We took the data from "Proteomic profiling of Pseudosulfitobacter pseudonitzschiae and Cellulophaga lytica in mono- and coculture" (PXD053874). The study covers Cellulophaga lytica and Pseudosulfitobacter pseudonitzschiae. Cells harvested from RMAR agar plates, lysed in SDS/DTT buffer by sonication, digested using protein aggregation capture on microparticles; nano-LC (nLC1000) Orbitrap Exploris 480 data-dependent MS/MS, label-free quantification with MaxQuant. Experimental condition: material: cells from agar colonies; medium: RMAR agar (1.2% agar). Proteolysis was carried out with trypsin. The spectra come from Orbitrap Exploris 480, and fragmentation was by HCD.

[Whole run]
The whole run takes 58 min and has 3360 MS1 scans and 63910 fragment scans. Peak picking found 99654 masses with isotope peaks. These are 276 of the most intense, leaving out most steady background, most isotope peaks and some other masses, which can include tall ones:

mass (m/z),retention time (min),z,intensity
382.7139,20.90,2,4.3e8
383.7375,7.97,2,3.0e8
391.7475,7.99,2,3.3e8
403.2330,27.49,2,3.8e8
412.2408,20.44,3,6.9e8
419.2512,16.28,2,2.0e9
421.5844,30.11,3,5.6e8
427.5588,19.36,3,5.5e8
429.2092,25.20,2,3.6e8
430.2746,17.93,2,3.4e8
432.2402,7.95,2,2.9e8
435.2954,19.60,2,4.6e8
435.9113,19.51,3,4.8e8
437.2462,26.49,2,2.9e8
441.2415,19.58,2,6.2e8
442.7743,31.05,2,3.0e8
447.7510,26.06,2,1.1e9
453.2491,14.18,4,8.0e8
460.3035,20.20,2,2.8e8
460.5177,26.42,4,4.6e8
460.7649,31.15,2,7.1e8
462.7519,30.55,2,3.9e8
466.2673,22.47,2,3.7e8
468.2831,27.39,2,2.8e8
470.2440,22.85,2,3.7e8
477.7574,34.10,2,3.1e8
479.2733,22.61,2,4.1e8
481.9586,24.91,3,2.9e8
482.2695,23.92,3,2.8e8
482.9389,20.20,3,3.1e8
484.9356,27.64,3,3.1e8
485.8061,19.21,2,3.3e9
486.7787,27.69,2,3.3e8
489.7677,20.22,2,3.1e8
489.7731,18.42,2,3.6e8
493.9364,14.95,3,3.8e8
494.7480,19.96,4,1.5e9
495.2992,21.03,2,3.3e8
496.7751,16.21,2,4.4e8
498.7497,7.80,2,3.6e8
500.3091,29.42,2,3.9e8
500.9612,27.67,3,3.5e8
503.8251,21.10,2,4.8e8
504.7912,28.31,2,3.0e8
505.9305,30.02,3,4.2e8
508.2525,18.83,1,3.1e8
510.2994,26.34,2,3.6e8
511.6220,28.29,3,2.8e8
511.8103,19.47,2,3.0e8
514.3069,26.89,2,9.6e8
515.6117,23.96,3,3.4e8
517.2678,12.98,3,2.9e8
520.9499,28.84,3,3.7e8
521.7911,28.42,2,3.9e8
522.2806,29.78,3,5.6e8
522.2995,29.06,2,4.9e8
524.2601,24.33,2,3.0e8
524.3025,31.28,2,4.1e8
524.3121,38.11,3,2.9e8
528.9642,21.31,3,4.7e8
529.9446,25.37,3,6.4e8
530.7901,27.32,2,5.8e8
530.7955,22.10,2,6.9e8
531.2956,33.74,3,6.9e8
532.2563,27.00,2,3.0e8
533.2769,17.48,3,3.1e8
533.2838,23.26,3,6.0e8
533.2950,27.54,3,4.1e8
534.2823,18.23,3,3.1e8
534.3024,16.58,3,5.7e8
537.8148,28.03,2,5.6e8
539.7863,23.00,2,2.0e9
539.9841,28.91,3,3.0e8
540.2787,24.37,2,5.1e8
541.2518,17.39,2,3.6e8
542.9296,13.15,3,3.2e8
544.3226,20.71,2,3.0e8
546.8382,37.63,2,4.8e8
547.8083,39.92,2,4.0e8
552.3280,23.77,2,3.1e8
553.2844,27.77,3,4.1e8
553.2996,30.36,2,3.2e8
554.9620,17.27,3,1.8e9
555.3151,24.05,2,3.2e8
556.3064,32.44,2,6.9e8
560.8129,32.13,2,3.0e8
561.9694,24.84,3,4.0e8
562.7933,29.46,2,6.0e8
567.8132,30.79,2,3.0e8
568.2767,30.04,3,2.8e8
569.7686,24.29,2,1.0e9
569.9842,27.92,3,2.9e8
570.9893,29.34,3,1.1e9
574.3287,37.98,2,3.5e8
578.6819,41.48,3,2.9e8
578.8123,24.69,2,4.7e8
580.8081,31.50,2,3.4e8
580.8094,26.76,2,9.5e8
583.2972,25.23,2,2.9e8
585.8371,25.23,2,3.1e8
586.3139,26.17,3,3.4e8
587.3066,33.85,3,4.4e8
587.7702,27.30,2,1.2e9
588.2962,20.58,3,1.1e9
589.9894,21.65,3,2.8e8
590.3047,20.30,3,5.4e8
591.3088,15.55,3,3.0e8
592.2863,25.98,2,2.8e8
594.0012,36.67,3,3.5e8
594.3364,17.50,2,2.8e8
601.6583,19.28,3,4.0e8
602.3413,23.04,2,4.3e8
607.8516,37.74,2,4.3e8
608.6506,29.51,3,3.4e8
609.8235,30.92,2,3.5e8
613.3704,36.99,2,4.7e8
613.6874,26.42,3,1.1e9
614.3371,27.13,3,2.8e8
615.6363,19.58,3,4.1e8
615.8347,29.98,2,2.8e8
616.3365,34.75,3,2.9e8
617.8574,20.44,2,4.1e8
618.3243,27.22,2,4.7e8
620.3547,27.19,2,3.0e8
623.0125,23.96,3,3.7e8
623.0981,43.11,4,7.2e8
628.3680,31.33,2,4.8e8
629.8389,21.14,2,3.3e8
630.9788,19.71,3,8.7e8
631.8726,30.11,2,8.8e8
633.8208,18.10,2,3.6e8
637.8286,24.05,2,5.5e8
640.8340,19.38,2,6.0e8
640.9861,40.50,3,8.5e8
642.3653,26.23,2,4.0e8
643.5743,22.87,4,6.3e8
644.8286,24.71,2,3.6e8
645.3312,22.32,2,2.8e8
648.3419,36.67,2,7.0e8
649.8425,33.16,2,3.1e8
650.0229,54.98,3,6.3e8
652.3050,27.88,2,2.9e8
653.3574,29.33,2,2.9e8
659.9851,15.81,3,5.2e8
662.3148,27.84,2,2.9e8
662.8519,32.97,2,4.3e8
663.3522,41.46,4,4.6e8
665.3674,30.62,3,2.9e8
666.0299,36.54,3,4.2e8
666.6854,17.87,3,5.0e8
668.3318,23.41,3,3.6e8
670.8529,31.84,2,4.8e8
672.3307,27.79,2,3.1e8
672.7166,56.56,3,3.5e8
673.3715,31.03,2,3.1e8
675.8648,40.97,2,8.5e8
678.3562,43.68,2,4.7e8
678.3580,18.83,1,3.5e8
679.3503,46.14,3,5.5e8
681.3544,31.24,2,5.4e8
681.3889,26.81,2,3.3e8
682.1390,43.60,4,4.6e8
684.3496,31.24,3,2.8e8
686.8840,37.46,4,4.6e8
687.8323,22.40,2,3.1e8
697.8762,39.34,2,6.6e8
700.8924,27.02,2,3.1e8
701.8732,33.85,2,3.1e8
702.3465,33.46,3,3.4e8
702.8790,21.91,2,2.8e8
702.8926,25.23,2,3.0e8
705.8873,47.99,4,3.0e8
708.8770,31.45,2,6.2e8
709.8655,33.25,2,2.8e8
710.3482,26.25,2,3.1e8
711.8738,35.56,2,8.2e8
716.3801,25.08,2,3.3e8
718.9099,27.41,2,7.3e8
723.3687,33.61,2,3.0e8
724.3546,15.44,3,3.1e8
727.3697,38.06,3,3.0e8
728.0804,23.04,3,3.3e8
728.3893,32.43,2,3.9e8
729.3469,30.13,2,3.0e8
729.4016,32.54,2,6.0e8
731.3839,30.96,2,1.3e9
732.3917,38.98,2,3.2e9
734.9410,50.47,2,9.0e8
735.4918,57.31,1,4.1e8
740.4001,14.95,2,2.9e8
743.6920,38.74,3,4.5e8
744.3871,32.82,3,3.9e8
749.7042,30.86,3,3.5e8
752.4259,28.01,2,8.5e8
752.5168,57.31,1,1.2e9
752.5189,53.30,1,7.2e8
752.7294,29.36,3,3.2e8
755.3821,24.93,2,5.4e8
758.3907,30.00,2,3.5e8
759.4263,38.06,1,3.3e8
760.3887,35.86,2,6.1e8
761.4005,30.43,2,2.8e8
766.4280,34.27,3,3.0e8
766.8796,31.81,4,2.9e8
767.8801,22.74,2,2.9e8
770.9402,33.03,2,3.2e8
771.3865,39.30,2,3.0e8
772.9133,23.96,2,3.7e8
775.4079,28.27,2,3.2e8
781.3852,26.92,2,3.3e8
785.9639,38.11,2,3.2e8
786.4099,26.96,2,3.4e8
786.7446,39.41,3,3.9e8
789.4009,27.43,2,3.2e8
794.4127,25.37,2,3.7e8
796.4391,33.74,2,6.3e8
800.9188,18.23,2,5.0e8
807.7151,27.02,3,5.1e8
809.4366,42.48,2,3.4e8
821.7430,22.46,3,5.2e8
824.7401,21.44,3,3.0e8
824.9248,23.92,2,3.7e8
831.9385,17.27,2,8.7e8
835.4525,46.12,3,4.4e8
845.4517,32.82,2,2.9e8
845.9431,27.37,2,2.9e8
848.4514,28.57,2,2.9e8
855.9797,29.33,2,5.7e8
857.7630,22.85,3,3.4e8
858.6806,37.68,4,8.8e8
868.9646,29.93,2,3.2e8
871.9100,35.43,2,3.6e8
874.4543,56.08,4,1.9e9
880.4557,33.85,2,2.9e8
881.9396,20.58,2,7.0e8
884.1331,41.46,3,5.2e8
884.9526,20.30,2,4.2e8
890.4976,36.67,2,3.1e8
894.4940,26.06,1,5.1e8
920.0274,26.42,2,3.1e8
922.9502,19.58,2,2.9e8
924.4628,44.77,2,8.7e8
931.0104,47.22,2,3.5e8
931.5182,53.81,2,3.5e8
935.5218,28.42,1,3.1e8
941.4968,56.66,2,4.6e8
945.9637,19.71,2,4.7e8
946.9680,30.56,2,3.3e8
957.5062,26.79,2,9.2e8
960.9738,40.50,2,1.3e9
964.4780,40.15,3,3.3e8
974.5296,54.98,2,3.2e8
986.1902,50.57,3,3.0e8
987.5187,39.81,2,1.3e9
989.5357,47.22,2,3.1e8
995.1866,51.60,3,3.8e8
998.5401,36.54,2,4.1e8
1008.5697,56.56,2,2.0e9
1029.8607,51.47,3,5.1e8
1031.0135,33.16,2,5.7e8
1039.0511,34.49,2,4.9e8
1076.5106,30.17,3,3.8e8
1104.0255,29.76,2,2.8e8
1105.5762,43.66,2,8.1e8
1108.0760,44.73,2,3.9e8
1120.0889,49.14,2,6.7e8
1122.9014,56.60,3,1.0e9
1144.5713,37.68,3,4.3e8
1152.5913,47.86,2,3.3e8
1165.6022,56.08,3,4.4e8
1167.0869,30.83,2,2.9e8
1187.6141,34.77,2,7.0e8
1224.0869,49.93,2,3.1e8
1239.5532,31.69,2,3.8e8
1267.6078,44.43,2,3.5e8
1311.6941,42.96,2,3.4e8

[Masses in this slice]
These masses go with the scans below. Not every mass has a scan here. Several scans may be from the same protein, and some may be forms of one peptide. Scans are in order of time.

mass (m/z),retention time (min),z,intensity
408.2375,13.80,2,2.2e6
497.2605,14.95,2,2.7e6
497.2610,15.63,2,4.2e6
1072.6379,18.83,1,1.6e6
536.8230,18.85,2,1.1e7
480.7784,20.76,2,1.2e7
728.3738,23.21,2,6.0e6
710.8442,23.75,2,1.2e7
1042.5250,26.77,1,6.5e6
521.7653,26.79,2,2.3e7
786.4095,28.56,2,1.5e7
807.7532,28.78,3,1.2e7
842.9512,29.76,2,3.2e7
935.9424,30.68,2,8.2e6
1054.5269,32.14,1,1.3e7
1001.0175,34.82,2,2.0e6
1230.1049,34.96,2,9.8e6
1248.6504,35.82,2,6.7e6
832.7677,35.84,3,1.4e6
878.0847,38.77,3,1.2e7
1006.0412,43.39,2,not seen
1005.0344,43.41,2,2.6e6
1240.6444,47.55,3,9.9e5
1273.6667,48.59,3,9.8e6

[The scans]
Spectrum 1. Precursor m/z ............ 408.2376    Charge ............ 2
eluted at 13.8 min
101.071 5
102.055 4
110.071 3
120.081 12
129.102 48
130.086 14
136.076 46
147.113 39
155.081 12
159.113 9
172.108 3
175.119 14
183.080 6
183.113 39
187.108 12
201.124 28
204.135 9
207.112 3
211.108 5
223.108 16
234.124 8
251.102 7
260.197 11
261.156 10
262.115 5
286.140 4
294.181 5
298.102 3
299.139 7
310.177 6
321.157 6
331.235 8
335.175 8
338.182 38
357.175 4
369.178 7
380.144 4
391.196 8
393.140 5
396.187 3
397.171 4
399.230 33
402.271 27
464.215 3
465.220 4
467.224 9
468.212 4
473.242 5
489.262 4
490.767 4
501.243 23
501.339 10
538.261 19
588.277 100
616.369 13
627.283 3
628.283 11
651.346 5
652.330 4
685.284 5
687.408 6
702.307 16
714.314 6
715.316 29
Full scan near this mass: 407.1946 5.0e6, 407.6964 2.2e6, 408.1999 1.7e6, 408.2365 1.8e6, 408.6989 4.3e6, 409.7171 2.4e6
Fragment assignments:
mz,ion
147.113,y1
260.197,y2
331.235,y3
402.271,y4
501.339,y5
616.369,y6
687.408,y7
129.102,y1-18
130.086,y1-17
298.102,b3-17
396.187,b4-18
397.171,b4-17
467.224,b5-18
468.212,b5-17
538.261,b6-18
651.346,b7-18
652.330,b7-17
101.071,a1
172.108,a2
399.230,precursor-18^2+
286.140,internal-ADV
357.175,internal-ADVA
Interpretation: QADVAALK, 99%

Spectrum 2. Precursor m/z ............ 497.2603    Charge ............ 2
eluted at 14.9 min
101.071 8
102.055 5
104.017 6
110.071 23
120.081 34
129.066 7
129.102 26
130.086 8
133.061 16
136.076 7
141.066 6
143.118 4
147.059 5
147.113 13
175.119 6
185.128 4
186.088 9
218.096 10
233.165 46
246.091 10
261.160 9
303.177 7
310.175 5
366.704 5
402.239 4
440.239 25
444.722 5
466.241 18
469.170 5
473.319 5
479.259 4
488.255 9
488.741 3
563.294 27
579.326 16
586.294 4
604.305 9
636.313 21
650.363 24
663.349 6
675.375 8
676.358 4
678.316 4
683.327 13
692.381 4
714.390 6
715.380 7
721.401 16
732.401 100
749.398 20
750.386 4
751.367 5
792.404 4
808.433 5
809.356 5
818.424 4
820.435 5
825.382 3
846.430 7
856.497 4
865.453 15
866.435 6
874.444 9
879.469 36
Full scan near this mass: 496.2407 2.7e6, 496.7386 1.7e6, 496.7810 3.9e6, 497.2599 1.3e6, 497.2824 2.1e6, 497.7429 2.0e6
Fragment assignments:
mz,ion
175.119,y1
303.177,y3
466.241,y4
579.326,y5
650.363,y6
721.401,y7
808.433,y8
865.453,y9
129.066,b2
186.088,b3
101.071,a2
488.255,precursor-18^2+
488.741,precursor-17^2+
136.076,immonium Y
Interpretation: GAGSAALYGAR, 99%
Likely co-fragmented peptide: LFGSDRVAK, 2+, precursor 496.78. Ions: y1 147.113, b2 261.160, y4 473.319, y6 675.375, y7 732.401, y8 879.469

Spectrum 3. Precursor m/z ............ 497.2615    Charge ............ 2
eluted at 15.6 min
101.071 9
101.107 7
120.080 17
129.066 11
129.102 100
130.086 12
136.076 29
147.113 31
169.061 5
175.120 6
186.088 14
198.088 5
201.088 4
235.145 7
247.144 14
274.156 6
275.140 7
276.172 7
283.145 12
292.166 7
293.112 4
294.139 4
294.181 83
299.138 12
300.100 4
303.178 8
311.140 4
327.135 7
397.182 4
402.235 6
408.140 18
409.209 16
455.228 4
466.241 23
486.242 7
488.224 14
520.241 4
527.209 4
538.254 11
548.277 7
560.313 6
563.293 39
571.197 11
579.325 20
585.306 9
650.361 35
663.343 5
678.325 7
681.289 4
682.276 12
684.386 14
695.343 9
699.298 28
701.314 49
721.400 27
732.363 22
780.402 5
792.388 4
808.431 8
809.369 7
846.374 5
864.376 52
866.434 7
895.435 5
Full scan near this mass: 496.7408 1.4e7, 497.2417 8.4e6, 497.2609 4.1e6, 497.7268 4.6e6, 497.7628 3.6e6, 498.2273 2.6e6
Same precursor as scan 2. The peaks in common include scan 2's b3, y1, y3, y4, y5, y6, y7 and y8.
Fragment assignments:
mz,ion
175.120,y1
303.178,y3
466.241,y4
579.325,y5
650.361,y6
721.400,y7
808.431,y8
129.066,b2
186.088,b3
397.182,b6-18
101.071,a2
136.076,immonium Y
Interpretation: GAGSAALYGAR, 99%
Likely co-fragmented peptide: KYYEDFK, 2+, precursor 496.74. Ions: y1 147.113, b2 292.166, y2 294.181, y3 409.209, b3 455.228, y4 538.254, b5 699.298, y5 701.314, y6 864.376

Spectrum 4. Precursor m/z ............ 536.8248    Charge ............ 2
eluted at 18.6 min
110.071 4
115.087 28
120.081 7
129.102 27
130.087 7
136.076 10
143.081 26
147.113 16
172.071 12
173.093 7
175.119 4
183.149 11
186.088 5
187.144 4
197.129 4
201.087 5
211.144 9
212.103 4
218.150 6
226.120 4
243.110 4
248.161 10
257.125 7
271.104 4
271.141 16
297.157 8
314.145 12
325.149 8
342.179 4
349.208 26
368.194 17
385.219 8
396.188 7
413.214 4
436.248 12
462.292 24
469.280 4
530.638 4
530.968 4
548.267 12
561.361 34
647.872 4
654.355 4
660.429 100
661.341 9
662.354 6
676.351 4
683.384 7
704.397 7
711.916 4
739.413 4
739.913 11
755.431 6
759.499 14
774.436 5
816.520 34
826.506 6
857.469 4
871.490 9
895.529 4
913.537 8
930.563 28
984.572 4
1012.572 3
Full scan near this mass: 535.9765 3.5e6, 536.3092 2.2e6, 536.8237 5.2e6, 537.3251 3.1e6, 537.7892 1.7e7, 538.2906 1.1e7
Fragment assignments:
mz,ion
147.113,y1
248.161,y2
349.208,y3
462.292,y4
561.361,y5
660.429,y6
759.499,y7
816.520,y8
930.563,y9
143.081,b2
257.125,b3
314.145,b4
413.214,b5
129.102,y1-18
130.087,y1-17
913.537,y9-17
984.572,y10-17
396.188,b5-17
115.087,a2
385.219,a5
172.071,internal-NG
186.088,internal-AN
243.110,internal-ANG
271.141,internal-NGV
342.179,internal-ANGV
Interpretation: AANGVVVITTK, 99%

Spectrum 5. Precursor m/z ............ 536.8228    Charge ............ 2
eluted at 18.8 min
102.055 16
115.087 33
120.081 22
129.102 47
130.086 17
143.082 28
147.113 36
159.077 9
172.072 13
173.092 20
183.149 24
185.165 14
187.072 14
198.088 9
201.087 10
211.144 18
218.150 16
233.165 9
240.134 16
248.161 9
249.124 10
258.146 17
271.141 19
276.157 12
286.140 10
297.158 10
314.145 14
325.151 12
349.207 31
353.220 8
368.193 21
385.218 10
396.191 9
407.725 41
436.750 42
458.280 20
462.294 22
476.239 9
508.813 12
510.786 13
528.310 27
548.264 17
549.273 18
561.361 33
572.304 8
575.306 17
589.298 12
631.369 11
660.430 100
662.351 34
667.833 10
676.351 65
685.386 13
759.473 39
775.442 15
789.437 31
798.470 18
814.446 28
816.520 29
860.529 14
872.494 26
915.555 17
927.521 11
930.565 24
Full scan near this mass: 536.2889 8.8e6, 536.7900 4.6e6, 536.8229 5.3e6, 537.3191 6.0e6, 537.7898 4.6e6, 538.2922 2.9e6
The same precursor as scan 4 and at about the same time. Shared peaks include that scan's y1, y2, y3, y4, y5, y6, y8 and y9.
Fragment assignments:
mz,ion
147.113,y1
248.161,y2
349.207,y3
462.294,y4
561.361,y5
660.430,y6
816.520,y8
930.565,y9
143.082,b2
314.145,b4
129.102,y1-18
130.086,y1-17
396.191,b5-17
115.087,a2
528.310,precursor-17^2+
271.141,internal-NGV
Interpretation: AANGVVVITTK, 99%
Likely co-fragmented peptide: EGVITVEEAK, 2+, precursor 537.79. Ions: b2 187.072, y2 218.150, b3 286.140, y4 476.239, y5 575.306, y6 676.351, y7 789.437

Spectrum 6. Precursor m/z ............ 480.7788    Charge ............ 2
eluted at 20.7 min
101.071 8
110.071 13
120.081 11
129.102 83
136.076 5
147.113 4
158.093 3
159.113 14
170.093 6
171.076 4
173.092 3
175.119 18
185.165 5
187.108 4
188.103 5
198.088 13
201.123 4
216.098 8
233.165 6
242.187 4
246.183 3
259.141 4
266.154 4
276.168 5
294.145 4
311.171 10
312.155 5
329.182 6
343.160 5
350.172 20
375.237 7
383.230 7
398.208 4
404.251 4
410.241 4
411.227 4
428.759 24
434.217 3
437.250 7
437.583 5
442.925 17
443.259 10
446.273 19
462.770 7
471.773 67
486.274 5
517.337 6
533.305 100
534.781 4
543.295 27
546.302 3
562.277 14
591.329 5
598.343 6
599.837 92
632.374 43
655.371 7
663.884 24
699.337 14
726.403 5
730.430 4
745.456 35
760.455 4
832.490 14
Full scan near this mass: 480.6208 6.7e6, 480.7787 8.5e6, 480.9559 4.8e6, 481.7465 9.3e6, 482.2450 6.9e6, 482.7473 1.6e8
Fragment assignments:
mz,ion
175.119,y1
276.168,y2
375.237,y3
446.273,y4
533.305,y5
632.374,y6
745.456,y7
832.490,y8
216.098,b2
329.182,b3
158.093,y1-17
259.141,y2-17
198.088,b2-18
311.171,b3-18
312.155,b3-17
410.241,b4-18
411.227,b4-17
101.071,a1
188.103,a2
471.773,precursor-18^2+
159.113,internal-VS-28
187.108,internal-VS
201.123,internal-SL
Interpretation: QSLVSAVTR, 99%

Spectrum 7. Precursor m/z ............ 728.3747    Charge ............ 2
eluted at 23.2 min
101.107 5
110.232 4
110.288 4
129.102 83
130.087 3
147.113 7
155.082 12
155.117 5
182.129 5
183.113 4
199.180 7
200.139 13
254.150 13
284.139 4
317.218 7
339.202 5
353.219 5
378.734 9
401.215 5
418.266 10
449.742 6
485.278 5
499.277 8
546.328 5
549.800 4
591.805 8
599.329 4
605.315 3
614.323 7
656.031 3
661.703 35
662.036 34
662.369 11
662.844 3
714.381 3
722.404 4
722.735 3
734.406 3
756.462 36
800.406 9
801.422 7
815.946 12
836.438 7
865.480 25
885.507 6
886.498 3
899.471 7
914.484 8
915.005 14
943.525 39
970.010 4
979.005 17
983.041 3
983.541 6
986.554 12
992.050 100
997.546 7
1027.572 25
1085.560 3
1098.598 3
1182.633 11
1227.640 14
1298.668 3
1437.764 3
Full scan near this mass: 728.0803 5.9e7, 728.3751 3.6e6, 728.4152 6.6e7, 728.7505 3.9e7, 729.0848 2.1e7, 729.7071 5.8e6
Fragment assignments:
mz,ion
599.329,y5
800.406,y7
899.471,y8
1085.560,y9
591.805,y10^2+
155.082,b2-18
Interpretation: TATPWVSNPNNVR, 70%

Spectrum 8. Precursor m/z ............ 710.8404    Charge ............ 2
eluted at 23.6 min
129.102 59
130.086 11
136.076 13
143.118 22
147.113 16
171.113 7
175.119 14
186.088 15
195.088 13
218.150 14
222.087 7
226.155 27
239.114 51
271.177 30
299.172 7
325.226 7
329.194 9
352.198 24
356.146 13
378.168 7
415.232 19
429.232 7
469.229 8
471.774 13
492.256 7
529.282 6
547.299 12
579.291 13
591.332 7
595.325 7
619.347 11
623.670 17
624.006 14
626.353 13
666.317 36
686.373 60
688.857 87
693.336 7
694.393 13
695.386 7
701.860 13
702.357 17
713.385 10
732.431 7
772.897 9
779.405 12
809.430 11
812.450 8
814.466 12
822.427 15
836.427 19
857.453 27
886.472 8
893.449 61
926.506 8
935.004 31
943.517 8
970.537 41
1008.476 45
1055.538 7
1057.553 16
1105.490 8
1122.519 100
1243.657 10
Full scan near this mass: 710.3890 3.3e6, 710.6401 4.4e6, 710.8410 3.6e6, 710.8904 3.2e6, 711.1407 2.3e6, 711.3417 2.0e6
Fragment assignments:
mz,ion
175.119,y1
329.194,y3
492.256,y4
579.291,y5
666.317,y6
779.405,y7
836.427,y8
893.449,y9
1008.476,y10
1122.519,y11
186.088,b3
299.172,b4
1105.490,y11-17
271.177,a4
136.076,immonium Y
Interpretation: GAGINDGGLSSYGPR, 90%
Likely co-fragmented peptide: THIKDVYIPKVDSVSVNEKPEEIAK, 4+, precursor 710.39. Ions: y1 147.113, y2 218.150, b2 239.114, b3 352.198, b5 595.325, y6 686.373, b6 694.393, y7 814.466, b7 857.453, y8 943.517, b8 970.537, y9 1057.553, y11 1243.657

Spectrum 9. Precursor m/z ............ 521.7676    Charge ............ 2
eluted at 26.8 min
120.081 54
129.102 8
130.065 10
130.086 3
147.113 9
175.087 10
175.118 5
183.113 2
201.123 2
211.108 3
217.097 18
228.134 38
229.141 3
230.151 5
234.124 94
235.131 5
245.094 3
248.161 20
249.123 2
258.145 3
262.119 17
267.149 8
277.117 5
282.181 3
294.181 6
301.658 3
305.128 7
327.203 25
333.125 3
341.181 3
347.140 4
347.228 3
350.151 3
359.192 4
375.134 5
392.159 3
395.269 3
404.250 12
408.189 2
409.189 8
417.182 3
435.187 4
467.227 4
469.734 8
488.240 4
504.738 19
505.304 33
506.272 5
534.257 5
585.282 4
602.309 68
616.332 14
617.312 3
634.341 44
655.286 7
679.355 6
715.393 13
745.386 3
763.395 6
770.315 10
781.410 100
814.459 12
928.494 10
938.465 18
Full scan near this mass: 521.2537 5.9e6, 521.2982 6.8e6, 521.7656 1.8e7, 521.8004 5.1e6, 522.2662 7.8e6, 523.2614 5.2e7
Fragment assignments:
mz,ion
147.113,y1
248.161,y2
347.228,y3
404.250,y4
505.304,y5
634.341,y6
781.410,y7
262.119,b2
409.189,b3
129.102,y1-18
130.086,y1-17
230.151,y2-18
616.332,y6-18
617.312,y6-17
763.395,y7-18
245.094,b2-17
392.159,b3-17
234.124,a2
183.113,internal-VT-18
201.123,internal-VT
249.123,internal-FE-28
258.145,internal-TGV
277.117,internal-FE
359.192,internal-TGVT
435.187,internal-FETG
120.081,immonium F
Interpretation: NFFETGVTK, 99%
Likely co-fragmented peptide: INVIPAMQR, 2+, precursor 521.30. Ions: y1 175.118, b2 228.134, b3 327.203, y5 602.309, y6 715.393, y7 814.459

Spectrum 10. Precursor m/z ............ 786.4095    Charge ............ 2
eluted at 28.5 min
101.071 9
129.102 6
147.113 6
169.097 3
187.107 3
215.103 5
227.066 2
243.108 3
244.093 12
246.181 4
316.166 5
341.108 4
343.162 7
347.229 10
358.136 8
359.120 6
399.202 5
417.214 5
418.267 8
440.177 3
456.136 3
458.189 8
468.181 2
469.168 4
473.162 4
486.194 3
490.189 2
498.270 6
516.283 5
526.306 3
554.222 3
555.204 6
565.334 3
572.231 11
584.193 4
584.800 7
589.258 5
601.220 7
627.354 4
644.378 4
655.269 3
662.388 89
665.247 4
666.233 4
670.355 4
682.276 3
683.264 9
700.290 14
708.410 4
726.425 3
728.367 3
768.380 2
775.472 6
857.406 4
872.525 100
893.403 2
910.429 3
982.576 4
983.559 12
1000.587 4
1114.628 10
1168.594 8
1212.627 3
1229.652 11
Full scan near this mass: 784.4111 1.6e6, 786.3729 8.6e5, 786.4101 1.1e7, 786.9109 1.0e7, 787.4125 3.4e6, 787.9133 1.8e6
Fragment assignments:
mz,ion
147.113,y1
246.181,y2
347.229,y3
418.267,y4
565.334,y5
662.388,y6
775.472,y7
872.525,y8
1000.587,y9
1114.628,y10
1229.652,y11
215.103,b2
343.162,b3
458.189,b4
572.231,b5
700.290,b6
910.429,b8
129.102,y1-18
644.378,y6-18
982.576,y9-18
983.559,y9-17
1212.627,y11-17
670.355,y12-18^2+
728.367,y13-17^2+
440.177,b4-18
554.222,b5-18
555.204,b5-17
682.276,b6-18
683.264,b6-17
893.403,b8-17
187.107,a2
243.108,internal-NQ
244.093,internal-DQ
316.166,internal-PFA
358.136,internal-QDN
359.120,internal-DQD
417.214,internal-PFAT
473.162,internal-DQDN
486.194,internal-QDNQ
516.283,internal-PFATV
526.306,internal-PIPFA
627.354,internal-PIPFAT
101.071,immonium Q
Interpretation: VDQDNQPIPFATVK, 99%

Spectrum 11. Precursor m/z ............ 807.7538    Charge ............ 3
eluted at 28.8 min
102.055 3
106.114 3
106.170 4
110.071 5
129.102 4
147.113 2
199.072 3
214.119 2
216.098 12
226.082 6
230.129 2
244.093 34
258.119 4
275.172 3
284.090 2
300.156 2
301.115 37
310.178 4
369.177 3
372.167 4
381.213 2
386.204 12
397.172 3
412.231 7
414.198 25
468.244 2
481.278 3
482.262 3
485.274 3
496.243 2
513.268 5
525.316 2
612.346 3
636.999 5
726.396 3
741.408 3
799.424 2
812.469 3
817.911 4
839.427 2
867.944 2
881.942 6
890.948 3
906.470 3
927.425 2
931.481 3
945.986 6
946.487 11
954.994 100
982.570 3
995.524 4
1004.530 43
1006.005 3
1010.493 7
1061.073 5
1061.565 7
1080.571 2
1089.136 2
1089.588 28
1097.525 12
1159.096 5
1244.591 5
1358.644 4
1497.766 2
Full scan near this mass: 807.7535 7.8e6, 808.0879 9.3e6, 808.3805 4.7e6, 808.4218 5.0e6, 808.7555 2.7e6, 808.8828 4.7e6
Fragment assignments:
mz,ion
147.113,y1
275.172,y2
412.231,y3
525.316,y4
612.346,y5
812.469,y7
982.570,y9
741.408,y13^2+
906.470,y16^2+
954.994,y17^2+
1004.530,y18^2+
1061.073,y19^2+
1089.588,y20^2+
244.093,b2
301.115,b3
414.198,b4
513.268,b5
129.102,y1-18
1080.571,y10-17
945.986,y17-18^2+
946.487,y17-17^2+
995.524,y18-18^2+
226.082,b2-18
284.090,b3-17
397.172,b4-17
496.243,b5-17
216.098,a2
386.204,a4
485.274,a5
300.156,internal-EGI
102.055,immonium E
110.071,immonium H
Interpretation: NEGIVPNTDLDRDGISLSLHQK, 99%
Likely co-fragmented peptide: AWNFSGNGSNSAIYK, 2+, precursor 808.38. Ions: y2 310.178, b3 372.167, y8 839.427, y10 1010.493, y11 1097.525, y12 1244.591, y13 1358.644

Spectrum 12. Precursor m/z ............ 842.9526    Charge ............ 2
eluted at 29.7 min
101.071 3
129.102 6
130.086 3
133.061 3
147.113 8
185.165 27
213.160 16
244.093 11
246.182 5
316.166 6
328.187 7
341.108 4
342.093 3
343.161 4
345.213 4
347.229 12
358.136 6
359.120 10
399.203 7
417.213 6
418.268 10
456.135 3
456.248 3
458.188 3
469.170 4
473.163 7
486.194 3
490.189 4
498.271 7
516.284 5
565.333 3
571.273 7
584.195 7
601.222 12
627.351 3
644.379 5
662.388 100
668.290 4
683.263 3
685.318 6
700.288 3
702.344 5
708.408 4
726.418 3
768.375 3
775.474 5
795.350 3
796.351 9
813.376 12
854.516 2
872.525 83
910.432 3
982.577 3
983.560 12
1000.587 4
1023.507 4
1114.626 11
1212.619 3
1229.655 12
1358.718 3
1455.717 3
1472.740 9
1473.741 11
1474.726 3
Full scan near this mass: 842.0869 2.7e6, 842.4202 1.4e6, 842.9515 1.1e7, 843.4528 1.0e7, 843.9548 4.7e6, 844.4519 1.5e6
Compared with scan 10, this peptide measures about 113.09 Da heavier. Recurring here: scan 10's y4, y5, y6, y7, y8, y9, y10 and y11. Moved by the same mass: that scan's b2 to 328.187 (b3 here), b3 to 456.248 (b4 here), b4 to 571.273 (b5 here), b5 to 685.318 (b6 here), b6 to 813.376 (b7 here).
Fragment assignments:
mz,ion
147.113,y1
246.182,y2
347.229,y3
418.268,y4
565.333,y5
662.388,y6
775.474,y7
872.525,y8
1000.587,y9
1114.626,y10
1229.655,y11
1472.740,y13
213.160,b2
328.187,b3
456.248,b4
571.273,b5
685.318,b6
813.376,b7
910.432,b8
1023.507,b9
129.102,y1-18
130.086,y1-17
644.379,y6-18
854.516,y8-18
982.577,y9-18
983.560,y9-17
1212.619,y11-17
1455.717,y13-17
668.290,b6-17
796.351,b7-17
185.165,a2
244.093,internal-DQ
316.166,internal-PFA
343.161,internal-VDQ
358.136,internal-QDN
359.120,internal-DQD
417.213,internal-PFAT
458.188,internal-VDQD
473.163,internal-DQDN
486.194,internal-QDNQ
516.284,internal-PFATV
627.351,internal-PIPFAT
101.071,immonium Q
1473.741,y13 M+1
Interpretation: IVDQDNQPIPFATVK, 99%

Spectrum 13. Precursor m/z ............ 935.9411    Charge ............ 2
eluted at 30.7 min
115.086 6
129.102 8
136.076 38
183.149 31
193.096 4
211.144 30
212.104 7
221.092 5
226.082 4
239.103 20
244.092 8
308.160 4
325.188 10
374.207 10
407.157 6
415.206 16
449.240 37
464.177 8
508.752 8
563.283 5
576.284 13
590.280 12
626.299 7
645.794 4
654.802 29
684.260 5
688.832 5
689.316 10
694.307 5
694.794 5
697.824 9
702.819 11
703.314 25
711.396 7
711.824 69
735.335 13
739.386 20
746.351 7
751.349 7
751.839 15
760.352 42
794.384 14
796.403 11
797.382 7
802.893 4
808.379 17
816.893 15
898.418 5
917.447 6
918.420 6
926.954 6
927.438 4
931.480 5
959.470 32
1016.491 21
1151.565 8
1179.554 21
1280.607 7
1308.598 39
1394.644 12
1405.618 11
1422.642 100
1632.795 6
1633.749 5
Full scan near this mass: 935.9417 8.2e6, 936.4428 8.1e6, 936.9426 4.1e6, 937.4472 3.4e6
Fragment assignments:
mz,ion
239.103,y2
449.240,y4
563.283,y5
415.206,b4
626.299,b6
739.386,b7
796.403,b8
959.470,b9
1016.491,b10
508.752,b10^2+
1179.554,b11
590.280,b11^2+
1308.598,b12
654.802,b12^2+
1422.642,b13
711.824,b13^2+
760.352,b14^2+
816.893,b15^2+
898.418,b16^2+
221.092,y2-18
645.794,b12-18^2+
1405.618,b13-17
702.819,b13-18^2+
703.314,b13-17^2+
751.349,b14-18^2+
751.839,b14-17^2+
808.379,b15-17^2+
931.480,a9
1151.565,a11
1280.607,a12
1394.644,a13
183.149,internal-PL-28
211.144,internal-PL
212.104,internal-PN
226.082,internal-EN-18
244.092,internal-EN
325.188,internal-PNL
374.207,internal-PLY
407.157,internal-YEN
464.177,internal-GYEN
136.076,immonium Y
Interpretation: SGNRPNLGYGYENPLYG, 99%

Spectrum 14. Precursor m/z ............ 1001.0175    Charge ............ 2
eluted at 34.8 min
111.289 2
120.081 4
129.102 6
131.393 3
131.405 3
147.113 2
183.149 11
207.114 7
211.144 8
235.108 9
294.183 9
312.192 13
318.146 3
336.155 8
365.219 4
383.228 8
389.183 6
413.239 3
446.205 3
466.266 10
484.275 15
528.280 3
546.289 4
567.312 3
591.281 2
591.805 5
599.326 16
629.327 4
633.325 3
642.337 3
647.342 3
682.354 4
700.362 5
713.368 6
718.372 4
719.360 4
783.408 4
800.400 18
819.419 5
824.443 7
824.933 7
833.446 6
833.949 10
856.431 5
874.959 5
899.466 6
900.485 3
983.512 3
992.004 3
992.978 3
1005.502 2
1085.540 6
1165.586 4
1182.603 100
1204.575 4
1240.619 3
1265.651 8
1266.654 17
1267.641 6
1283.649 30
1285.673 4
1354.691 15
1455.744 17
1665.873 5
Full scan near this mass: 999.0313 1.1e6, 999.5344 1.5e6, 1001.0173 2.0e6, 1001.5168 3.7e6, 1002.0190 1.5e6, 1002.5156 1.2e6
Fragment assignments:
mz,ion
599.326,y5
713.368,y6
800.400,y7
899.466,y8
1085.540,y9
1182.603,y10
591.805,y10^2+
1283.649,y11
642.337,y11^2+
1354.691,y12
1455.744,y13
1665.873,y15
833.446,y15^2+
235.108,b2
336.155,b3
546.289,b5
647.342,b6
718.372,b7
819.419,b8
1165.586,y10-17
1265.651,y11-18
633.325,y11-18^2+
719.360,y13-18^2+
824.443,y15-18^2+
824.933,y15-17^2+
874.959,y16-18^2+
318.146,b3-18
528.280,b5-18
629.327,b6-18
700.362,b7-18
207.114,a2
992.004,precursor-18^2+
183.149,internal-PI-28
211.144,internal-PI
294.183,internal-TPI-18
312.192,internal-TPI
383.228,internal-PITA
413.239,internal-TPIT
484.275,internal-PITAT
120.081,immonium F
833.949,y15^2+ M+1
Interpretation: SFTPITATPWVSNPNNVR, 99%

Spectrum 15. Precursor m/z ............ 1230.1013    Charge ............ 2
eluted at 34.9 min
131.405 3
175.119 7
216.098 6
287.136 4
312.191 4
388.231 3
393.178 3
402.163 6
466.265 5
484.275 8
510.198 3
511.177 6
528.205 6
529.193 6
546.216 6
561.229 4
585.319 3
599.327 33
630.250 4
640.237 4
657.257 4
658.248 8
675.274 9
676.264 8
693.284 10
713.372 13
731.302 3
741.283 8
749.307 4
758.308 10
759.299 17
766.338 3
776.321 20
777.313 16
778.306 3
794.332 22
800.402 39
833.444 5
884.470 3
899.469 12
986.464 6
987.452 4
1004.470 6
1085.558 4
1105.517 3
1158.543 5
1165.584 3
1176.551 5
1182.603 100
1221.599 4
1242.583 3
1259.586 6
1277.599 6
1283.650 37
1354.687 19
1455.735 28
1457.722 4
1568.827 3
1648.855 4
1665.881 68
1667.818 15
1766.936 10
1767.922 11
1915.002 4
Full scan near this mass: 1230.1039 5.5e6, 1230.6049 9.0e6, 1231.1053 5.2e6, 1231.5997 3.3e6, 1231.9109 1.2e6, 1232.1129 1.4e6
Against scan 14, the neutral mass is about 458.17 Da heavier. Recurring here: scan 14's y8, y9, y10, y11, y12, y13, y15 and y15^2+. Moved by the same mass: scan 14's b2 to 693.284 (b7 here), b3 to 794.332 (b8 here), b5 to 1004.470 (b10 here), b6 to 1105.517 (b11 here), b7 to 1176.551 (b12 here).
Fragment assignments:
mz,ion
175.119,y1
388.231,y3
599.327,y5
713.372,y6
800.402,y7
899.469,y8
1085.558,y9
1182.603,y10
1283.650,y11
1354.687,y12
1455.735,y13
1568.827,y14
1665.881,y15
833.444,y15^2+
1766.936,y16
216.098,b2
287.136,b3
402.163,b4
546.216,b6
693.284,b7
794.332,b8
1004.470,b10
1105.517,b11
1176.551,b12
1277.599,b13
1165.584,y10-17
1648.855,y15-17
528.205,b6-18
529.193,b6-17
675.274,b7-18
676.264,b7-17
776.321,b8-18
777.313,b8-17
986.464,b10-18
987.452,b10-17
1158.543,b12-18
1259.586,b13-18
766.338,a8
1221.599,precursor-17^2+
312.191,internal-TPI
393.178,internal-GSFT
484.275,internal-PITAT
Interpretation: TNADGSFTPITATPWVSNPNNVR, 99%

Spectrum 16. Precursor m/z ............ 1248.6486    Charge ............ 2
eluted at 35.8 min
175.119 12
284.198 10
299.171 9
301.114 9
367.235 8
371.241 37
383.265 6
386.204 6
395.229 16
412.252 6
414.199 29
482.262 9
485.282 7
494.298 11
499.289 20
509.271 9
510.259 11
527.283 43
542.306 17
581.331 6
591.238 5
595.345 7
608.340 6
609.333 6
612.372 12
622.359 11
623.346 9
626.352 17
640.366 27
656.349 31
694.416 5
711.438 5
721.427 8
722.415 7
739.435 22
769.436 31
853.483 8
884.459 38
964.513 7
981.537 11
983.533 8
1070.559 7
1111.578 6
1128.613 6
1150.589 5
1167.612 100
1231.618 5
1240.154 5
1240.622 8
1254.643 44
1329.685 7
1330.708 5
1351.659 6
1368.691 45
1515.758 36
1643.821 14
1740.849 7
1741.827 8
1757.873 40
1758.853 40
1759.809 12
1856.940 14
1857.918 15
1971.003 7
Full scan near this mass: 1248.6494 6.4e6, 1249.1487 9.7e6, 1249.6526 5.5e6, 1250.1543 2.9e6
Fragment assignments:
mz,ion
175.119,y1
371.241,y3
485.282,y4
542.306,y5
656.349,y6
769.436,y7
884.459,y8
983.533,y9
1070.559,y10
1167.612,y11
1254.643,y12
1368.691,y13
1515.758,y14
1643.821,y15
1757.873,y16
1856.940,y17
414.199,b4
527.283,b5
640.366,b6
739.435,b7
853.483,b8
981.537,b9
1128.613,b10
1329.685,b12
1150.589,y11-17
1351.659,y13-17
1740.849,y16-17
509.271,b5-18
510.259,b5-17
622.359,b6-18
623.346,b6-17
721.427,b7-18
722.415,b7-17
964.513,b9-17
1111.578,b10-17
386.204,a4
499.289,a5
612.372,a6
711.438,a7
284.198,internal-GLL
299.171,internal-QGL
301.114,internal-DQG
383.265,internal-GLLV
Interpretation: LDQGLLVNQFNSPSVDINGNPVR, 99%

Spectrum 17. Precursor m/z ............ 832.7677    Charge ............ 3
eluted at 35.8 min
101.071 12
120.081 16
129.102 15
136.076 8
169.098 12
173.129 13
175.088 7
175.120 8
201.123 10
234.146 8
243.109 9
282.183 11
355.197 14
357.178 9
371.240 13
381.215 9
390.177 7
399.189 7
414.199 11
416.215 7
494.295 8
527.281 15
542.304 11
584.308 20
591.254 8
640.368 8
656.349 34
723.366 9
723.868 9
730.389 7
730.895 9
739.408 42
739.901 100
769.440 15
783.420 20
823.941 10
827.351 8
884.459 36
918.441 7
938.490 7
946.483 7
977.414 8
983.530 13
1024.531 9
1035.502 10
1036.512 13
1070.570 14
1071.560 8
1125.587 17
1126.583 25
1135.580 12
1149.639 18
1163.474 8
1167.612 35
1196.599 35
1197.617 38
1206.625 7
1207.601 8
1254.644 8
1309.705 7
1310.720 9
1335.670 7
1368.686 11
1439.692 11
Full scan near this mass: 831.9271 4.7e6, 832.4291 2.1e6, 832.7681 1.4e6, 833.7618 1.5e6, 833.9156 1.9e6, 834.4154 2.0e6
The same neutral mass as scan 16, in a different charge state and at about the same time. Recurring here: that scan's y6, y7, y8, y9, y10, y11, y12 and y13.
Fragment assignments:
mz,ion
175.120,y1
371.240,y3
542.304,y5
656.349,y6
769.440,y7
884.459,y8
983.530,y9
1070.570,y10
1167.612,y11
584.308,y11^2+
1254.644,y12
1368.686,y13
357.178,b3
414.199,b4
527.281,b5
640.368,b6
1125.587,y21-18^2+
201.123,a2
390.177,internal-NQF
399.189,internal-PSVD
101.071,immonium Q
120.081,immonium F
Interpretation: LDQGLLVNQFNSPSVDINGNPVR, 99%

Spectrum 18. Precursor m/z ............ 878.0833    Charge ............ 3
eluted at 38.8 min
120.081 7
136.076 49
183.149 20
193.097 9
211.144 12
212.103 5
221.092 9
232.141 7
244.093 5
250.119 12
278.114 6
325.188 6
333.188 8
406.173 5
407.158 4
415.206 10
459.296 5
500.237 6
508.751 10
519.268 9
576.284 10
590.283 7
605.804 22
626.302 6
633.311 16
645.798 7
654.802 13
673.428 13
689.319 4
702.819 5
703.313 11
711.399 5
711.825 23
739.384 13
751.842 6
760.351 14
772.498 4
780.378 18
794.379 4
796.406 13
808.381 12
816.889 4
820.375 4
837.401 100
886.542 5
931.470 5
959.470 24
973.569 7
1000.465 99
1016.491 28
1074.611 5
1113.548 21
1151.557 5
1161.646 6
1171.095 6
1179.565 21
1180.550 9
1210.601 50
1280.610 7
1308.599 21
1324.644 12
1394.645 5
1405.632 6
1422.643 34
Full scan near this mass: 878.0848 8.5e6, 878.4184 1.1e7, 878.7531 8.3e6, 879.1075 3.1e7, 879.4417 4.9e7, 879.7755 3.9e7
Relative to scan 13, this peptide measures about 761.36 Da heavier. Recurring here: that scan's b11, b11^2+, b12, b12^2+, b13, b13^2+, b14^2+ and b15^2+. Moved by the same mass: scan 13's y2 to 1000.465 (y8 here), y4 to 1210.601 (y10 here), y5 to 1324.644 (y11 here).
Fragment assignments:
mz,ion
232.141,y2
333.188,y3
519.268,y4
633.311,y5
780.378,y6
837.401,y7
1000.465,y8
1113.548,y9
1210.601,y10
605.804,y10^2+
1324.644,y11
415.206,b4
626.302,b6
739.384,b7
796.406,b8
959.470,b9
1016.491,b10
508.751,b10^2+
1179.565,b11
590.283,b11^2+
1308.599,b12
654.802,b12^2+
1422.643,b13
711.825,b13^2+
760.351,b14^2+
816.889,b15^2+
820.375,y7-17
500.237,b10-17^2+
645.798,b12-18^2+
702.819,b13-18^2+
703.313,b13-17^2+
751.842,b14-17^2+
808.381,b15-17^2+
931.470,a9
1151.557,a11
1280.610,a12
1394.645,a13
183.149,internal-PL-28
193.097,internal-GY-28
211.144,internal-PL
212.103,internal-PN
221.092,internal-GY
244.093,internal-EN
278.114,internal-GYG
325.188,internal-PNL
407.158,internal-YEN
120.081,immonium F
136.076,immonium Y
Interpretation: SGNRPNLGYGYENPLYGFNWTGR, 99%

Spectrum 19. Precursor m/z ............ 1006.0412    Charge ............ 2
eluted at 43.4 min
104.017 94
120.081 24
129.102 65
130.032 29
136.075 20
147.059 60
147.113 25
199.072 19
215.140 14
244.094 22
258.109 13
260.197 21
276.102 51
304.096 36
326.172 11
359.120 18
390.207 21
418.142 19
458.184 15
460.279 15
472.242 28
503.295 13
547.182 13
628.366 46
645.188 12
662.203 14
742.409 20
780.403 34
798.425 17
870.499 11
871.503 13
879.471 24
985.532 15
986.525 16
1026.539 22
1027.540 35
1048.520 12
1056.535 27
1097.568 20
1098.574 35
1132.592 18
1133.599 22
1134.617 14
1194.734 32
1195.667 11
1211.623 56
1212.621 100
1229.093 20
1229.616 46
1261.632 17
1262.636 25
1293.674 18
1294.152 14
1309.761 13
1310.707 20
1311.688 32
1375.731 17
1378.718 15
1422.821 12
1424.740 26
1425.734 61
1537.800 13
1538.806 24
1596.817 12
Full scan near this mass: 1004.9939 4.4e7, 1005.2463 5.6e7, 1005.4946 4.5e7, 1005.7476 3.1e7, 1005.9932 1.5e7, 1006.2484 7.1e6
Fragment assignments:
mz,ion
390.207,y3
503.295,y4
780.403,y6
879.471,y7
1026.539,y8
1097.568,y9
1211.623,y10
1310.707,y11
1424.740,y12
1537.800,y13
215.140,b2
472.242,b4
1293.674,y11-17
326.172,b3-18
1212.621,b11-17
120.081,immonium F
136.075,immonium Y
1027.540,y8 M+1
1098.574,y9 M+1
1425.734,y12 M+1
1538.806,y13 M+1
Interpretation: LTEQLNVNAFVNYINTR picked at isotope +2, 80%; alternatively LTEQLN(deam)VNAFVNYINTR picked at isotope +1, 5%

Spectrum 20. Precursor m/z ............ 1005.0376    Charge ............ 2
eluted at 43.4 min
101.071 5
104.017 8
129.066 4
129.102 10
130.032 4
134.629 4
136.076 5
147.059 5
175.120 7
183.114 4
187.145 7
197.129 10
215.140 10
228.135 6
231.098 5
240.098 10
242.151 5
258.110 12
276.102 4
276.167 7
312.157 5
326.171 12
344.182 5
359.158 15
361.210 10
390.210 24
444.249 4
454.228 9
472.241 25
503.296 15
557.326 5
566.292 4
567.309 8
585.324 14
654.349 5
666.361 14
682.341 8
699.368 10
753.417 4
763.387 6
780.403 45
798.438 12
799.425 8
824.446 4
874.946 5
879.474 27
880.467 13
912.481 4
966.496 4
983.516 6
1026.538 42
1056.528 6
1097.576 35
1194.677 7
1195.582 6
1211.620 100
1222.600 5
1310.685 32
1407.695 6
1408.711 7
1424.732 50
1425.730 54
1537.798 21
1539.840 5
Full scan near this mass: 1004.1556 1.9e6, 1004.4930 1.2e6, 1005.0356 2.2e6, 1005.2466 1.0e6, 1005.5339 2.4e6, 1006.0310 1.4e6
Fragment assignments:
mz,ion
175.120,y1
276.167,y2
390.210,y3
503.296,y4
666.361,y5
780.403,y6
879.474,y7
1026.538,y8
1097.576,y9
1211.620,y10
1310.685,y11
1424.732,y12
215.140,b2
344.182,b3
472.241,b4
585.324,b5
699.368,b6
798.438,b7
912.481,b8
983.516,b9
1407.695,y12-17
197.129,b2-18
326.171,b3-18
454.228,b4-18
567.309,b5-18
682.341,b6-17
966.496,b9-17
187.145,a2
444.249,a4
228.135,internal-LN
231.098,internal-TE
240.098,internal-EQ-18
242.151,internal-QL
258.110,internal-EQ
359.158,internal-TEQ
101.071,immonium Q
136.076,immonium Y
1408.711,y12-17 M+1
1425.730,y12 M+1
Interpretation: LTEQLNVNAFVNYINTR, 90%

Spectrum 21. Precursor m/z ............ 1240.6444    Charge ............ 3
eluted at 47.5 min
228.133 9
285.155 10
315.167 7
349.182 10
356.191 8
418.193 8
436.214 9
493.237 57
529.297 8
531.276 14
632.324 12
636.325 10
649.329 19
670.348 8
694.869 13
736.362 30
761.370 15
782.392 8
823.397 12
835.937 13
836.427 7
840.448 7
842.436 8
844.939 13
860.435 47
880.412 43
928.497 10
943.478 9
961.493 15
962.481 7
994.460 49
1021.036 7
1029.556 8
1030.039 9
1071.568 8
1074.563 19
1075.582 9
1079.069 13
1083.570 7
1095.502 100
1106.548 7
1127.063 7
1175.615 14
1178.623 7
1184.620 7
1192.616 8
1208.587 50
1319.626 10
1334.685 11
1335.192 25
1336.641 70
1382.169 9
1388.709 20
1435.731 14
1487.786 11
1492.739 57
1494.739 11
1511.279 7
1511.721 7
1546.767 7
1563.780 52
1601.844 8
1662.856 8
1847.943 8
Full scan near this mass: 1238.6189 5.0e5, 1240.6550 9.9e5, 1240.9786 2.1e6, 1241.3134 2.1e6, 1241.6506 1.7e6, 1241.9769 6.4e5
Fragment assignments:
mz,ion
349.182,y3
436.214,y4
493.237,y5
649.329,y7
736.362,y8
823.397,y9
880.412,y10
994.460,y11
1095.502,y12
1208.587,y13
1336.641,y14
1435.731,y15
1492.739,y16
1563.780,y17
782.392,y17^2+
1662.856,y18
1847.943,y20
418.193,b4
531.276,b5
632.324,b6
761.370,b7
860.435,b8
961.493,b9
1074.563,b10
1175.615,b11
1388.709,b13
694.869,b13^2+
1487.786,b14
1601.844,b15
844.939,b16^2+
1029.556,b20^2+
1079.069,b21^2+
1192.616,b24^2+
1319.626,y14-17
1546.767,y17-17
842.436,b8-18
943.478,b9-18
636.325,b12-18^2+
835.937,b16-18^2+
836.427,b16-17^2+
928.497,b18-17^2+
1021.036,b20-17^2+
228.133,internal-QV
285.155,internal-GQV
315.167,internal-TNV
356.191,internal-AGQV
Interpretation: SSDKLTEVTLTNVVNSLAGQVAGVQITNGSSGVGSSSR, 99%

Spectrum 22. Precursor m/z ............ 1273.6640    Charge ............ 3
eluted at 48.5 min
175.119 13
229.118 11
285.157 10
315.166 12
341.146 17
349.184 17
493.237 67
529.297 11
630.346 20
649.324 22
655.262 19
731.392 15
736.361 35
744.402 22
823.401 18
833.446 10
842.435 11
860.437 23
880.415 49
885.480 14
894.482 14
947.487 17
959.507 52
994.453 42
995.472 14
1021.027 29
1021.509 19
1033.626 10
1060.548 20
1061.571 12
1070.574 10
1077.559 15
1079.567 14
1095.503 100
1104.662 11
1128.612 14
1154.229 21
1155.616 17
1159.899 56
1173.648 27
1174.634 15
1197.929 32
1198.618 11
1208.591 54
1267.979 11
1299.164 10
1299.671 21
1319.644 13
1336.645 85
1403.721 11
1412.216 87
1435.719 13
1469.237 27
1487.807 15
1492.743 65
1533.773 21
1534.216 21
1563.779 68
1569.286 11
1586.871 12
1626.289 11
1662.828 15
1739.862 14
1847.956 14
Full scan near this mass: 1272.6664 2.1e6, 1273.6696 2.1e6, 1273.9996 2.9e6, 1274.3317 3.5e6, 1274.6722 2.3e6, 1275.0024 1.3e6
Compared with scan 21, this peptide measures about 99.06 Da heavier. Recurring here: that scan's y11, y12, y13, y14, y15, y16, y17 and y18. Moved by the same mass: scan 21's b5 to 630.346 (b6 here), b6 to 731.392 (b7 here), b7 to 860.437 (b8 here), b8 to 959.507 (b9 here), b9 to 1060.548 (b10 here).
Fragment assignments:
mz,ion
175.119,y1
349.184,y3
493.237,y5
649.324,y7
736.361,y8
823.401,y9
880.415,y10
994.453,y11
1095.503,y12
1208.591,y13
1336.645,y14
1435.719,y15
1492.743,y16
1563.779,y17
1662.828,y18
630.346,b6
731.392,b7
860.437,b8
959.507,b9
1060.548,b10
1173.648,b11
1487.807,b14
744.402,b14^2+
1586.871,b15
894.482,b17^2+
1128.612,b22^2+
842.435,b8-18
1155.616,b11-18
885.480,b17-18^2+
1070.574,b21-17^2+
1267.979,precursor-17^3+
229.118,internal-EV
285.157,internal-GQV
315.166,internal-TNV
Interpretation: VSSDKLTEVTLTNVVNSLAGQVAGVQITNGSSGVGSSSR, 99%

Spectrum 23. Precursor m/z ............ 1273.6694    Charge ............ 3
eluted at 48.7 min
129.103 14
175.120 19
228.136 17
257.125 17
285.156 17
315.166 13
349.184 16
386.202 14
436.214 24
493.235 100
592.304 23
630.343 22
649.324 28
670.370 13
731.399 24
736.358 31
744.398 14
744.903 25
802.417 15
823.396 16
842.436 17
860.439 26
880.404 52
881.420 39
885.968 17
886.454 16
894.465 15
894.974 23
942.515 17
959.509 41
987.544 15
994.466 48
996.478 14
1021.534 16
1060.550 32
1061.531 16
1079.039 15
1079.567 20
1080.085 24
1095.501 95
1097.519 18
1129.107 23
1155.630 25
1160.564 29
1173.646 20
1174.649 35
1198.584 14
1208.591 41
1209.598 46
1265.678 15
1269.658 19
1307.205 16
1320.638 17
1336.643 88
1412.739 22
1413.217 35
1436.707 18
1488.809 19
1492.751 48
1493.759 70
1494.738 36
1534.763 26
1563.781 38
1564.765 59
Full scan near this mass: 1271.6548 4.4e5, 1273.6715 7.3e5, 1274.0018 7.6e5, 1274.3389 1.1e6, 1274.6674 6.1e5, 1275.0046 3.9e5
Same precursor as scan 22 and at about the same time. The peaks in common include scan 22's y9, y10, y11, y12, y13, y14, y16 and y17.
Fragment assignments:
mz,ion
175.120,y1
349.184,y3
436.214,y4
493.235,y5
592.304,y6
649.324,y7
736.358,y8
823.396,y9
880.404,y10
994.466,y11
1095.501,y12
1208.591,y13
1336.643,y14
1492.751,y16
1563.781,y17
630.343,b6
731.399,b7
860.439,b8
959.509,b9
1060.550,b10
1173.646,b11
744.398,b14^2+
894.465,b17^2+
842.436,b8-18
1155.630,b11-18
885.968,b17-17^2+
942.515,b18-17^2+
228.136,internal-QV
257.125,internal-AGQ
285.156,internal-GQV
315.166,internal-TNV
386.202,internal-NSLA
744.903,b14^2+ M+1
894.974,b17^2+ M+1
1209.598,y13 M+1
1493.759,y16 M+1
Interpretation: VSSDKLTEVTLTNVVNSLAGQVAGVQITNGSSGVGSSSR, 99%

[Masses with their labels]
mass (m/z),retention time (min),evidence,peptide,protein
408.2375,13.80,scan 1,QADVAALK,TonB-dependent receptor plug (F0RHT4)
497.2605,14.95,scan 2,GAGSAALYGAR,TonB-dependent receptor plug (F0RHT4)
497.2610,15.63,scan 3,GAGSAALYGAR,TonB-dependent receptor plug (F0RHT4)
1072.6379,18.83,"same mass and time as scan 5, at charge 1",AANGVVVITTK,TonB-dependent receptor plug (F0RHT4)
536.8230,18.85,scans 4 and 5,AANGVVVITTK,TonB-dependent receptor plug (F0RHT4)
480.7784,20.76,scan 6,QSLVSAVTR,TonB-dependent receptor plug (F0RHT4)
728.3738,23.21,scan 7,TATPWVSNPNNVR (uncertain),"TonB-dependent receptor plug (F0RHT4), if the peptide is right"
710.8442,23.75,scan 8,GAGINDGGLSSYGPR,TonB-dependent receptor plug (F0RHT4)
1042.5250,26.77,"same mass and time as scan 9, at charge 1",NFFETGVTK,TonB-dependent receptor plug (F0RHT4)
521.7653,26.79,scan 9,NFFETGVTK,TonB-dependent receptor plug (F0RHT4)
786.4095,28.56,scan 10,VDQDNQPIPFATVK,TonB-dependent receptor plug (F0RHT4)
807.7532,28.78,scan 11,NEGIVPNTDLDRDGISLSLHQK,TonB-dependent receptor plug (F0RHT4)
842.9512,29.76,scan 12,IVDQDNQPIPFATVK,TonB-dependent receptor plug (F0RHT4)
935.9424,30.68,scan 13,SGNRPNLGYGYENPLYG,TonB-dependent receptor plug (F0RHT4)
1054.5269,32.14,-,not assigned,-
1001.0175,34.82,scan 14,SFTPITATPWVSNPNNVR,TonB-dependent receptor plug (F0RHT4)
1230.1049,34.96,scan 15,TNADGSFTPITATPWVSNPNNVR,TonB-dependent receptor plug (F0RHT4)
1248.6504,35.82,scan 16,LDQGLLVNQFNSPSVDINGNPVR,TonB-dependent receptor plug (F0RHT4)
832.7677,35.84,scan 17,LDQGLLVNQFNSPSVDINGNPVR,TonB-dependent receptor plug (F0RHT4)
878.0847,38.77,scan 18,SGNRPNLGYGYENPLYGFNWTGR,TonB-dependent receptor plug (F0RHT4)
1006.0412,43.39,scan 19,LTEQLNVNAFVNYINTR picked at isotope +2 (uncertain),TonB-dependent receptor plug (F0RHT4)
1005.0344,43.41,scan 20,LTEQLNVNAFVNYINTR,TonB-dependent receptor plug (F0RHT4)
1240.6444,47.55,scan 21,SSDKLTEVTLTNVVNSLAGQVAGVQITNGSSGVGSSSR,TonB-dependent receptor plug (F0RHT4)
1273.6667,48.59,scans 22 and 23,VSSDKLTEVTLTNVVNSLAGQVAGVQITNGSSGVGSSSR,TonB-dependent receptor plug (F0RHT4)

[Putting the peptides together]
- Scans 1, 2, 3, 4, 5, 6, 8, 9, 10, 11, 12, 13, 14, 15, 16, 17, 18, 19, 20, 21, 22 and 23: 17 peptides of TonB-dependent receptor plug (Celly_1371, F0RHT4). These scans cover residues 27-41, 115-162, 226-247, 293-330, 338-369 and 393-462 of its 1072 residues. Scan 7 may belong here too.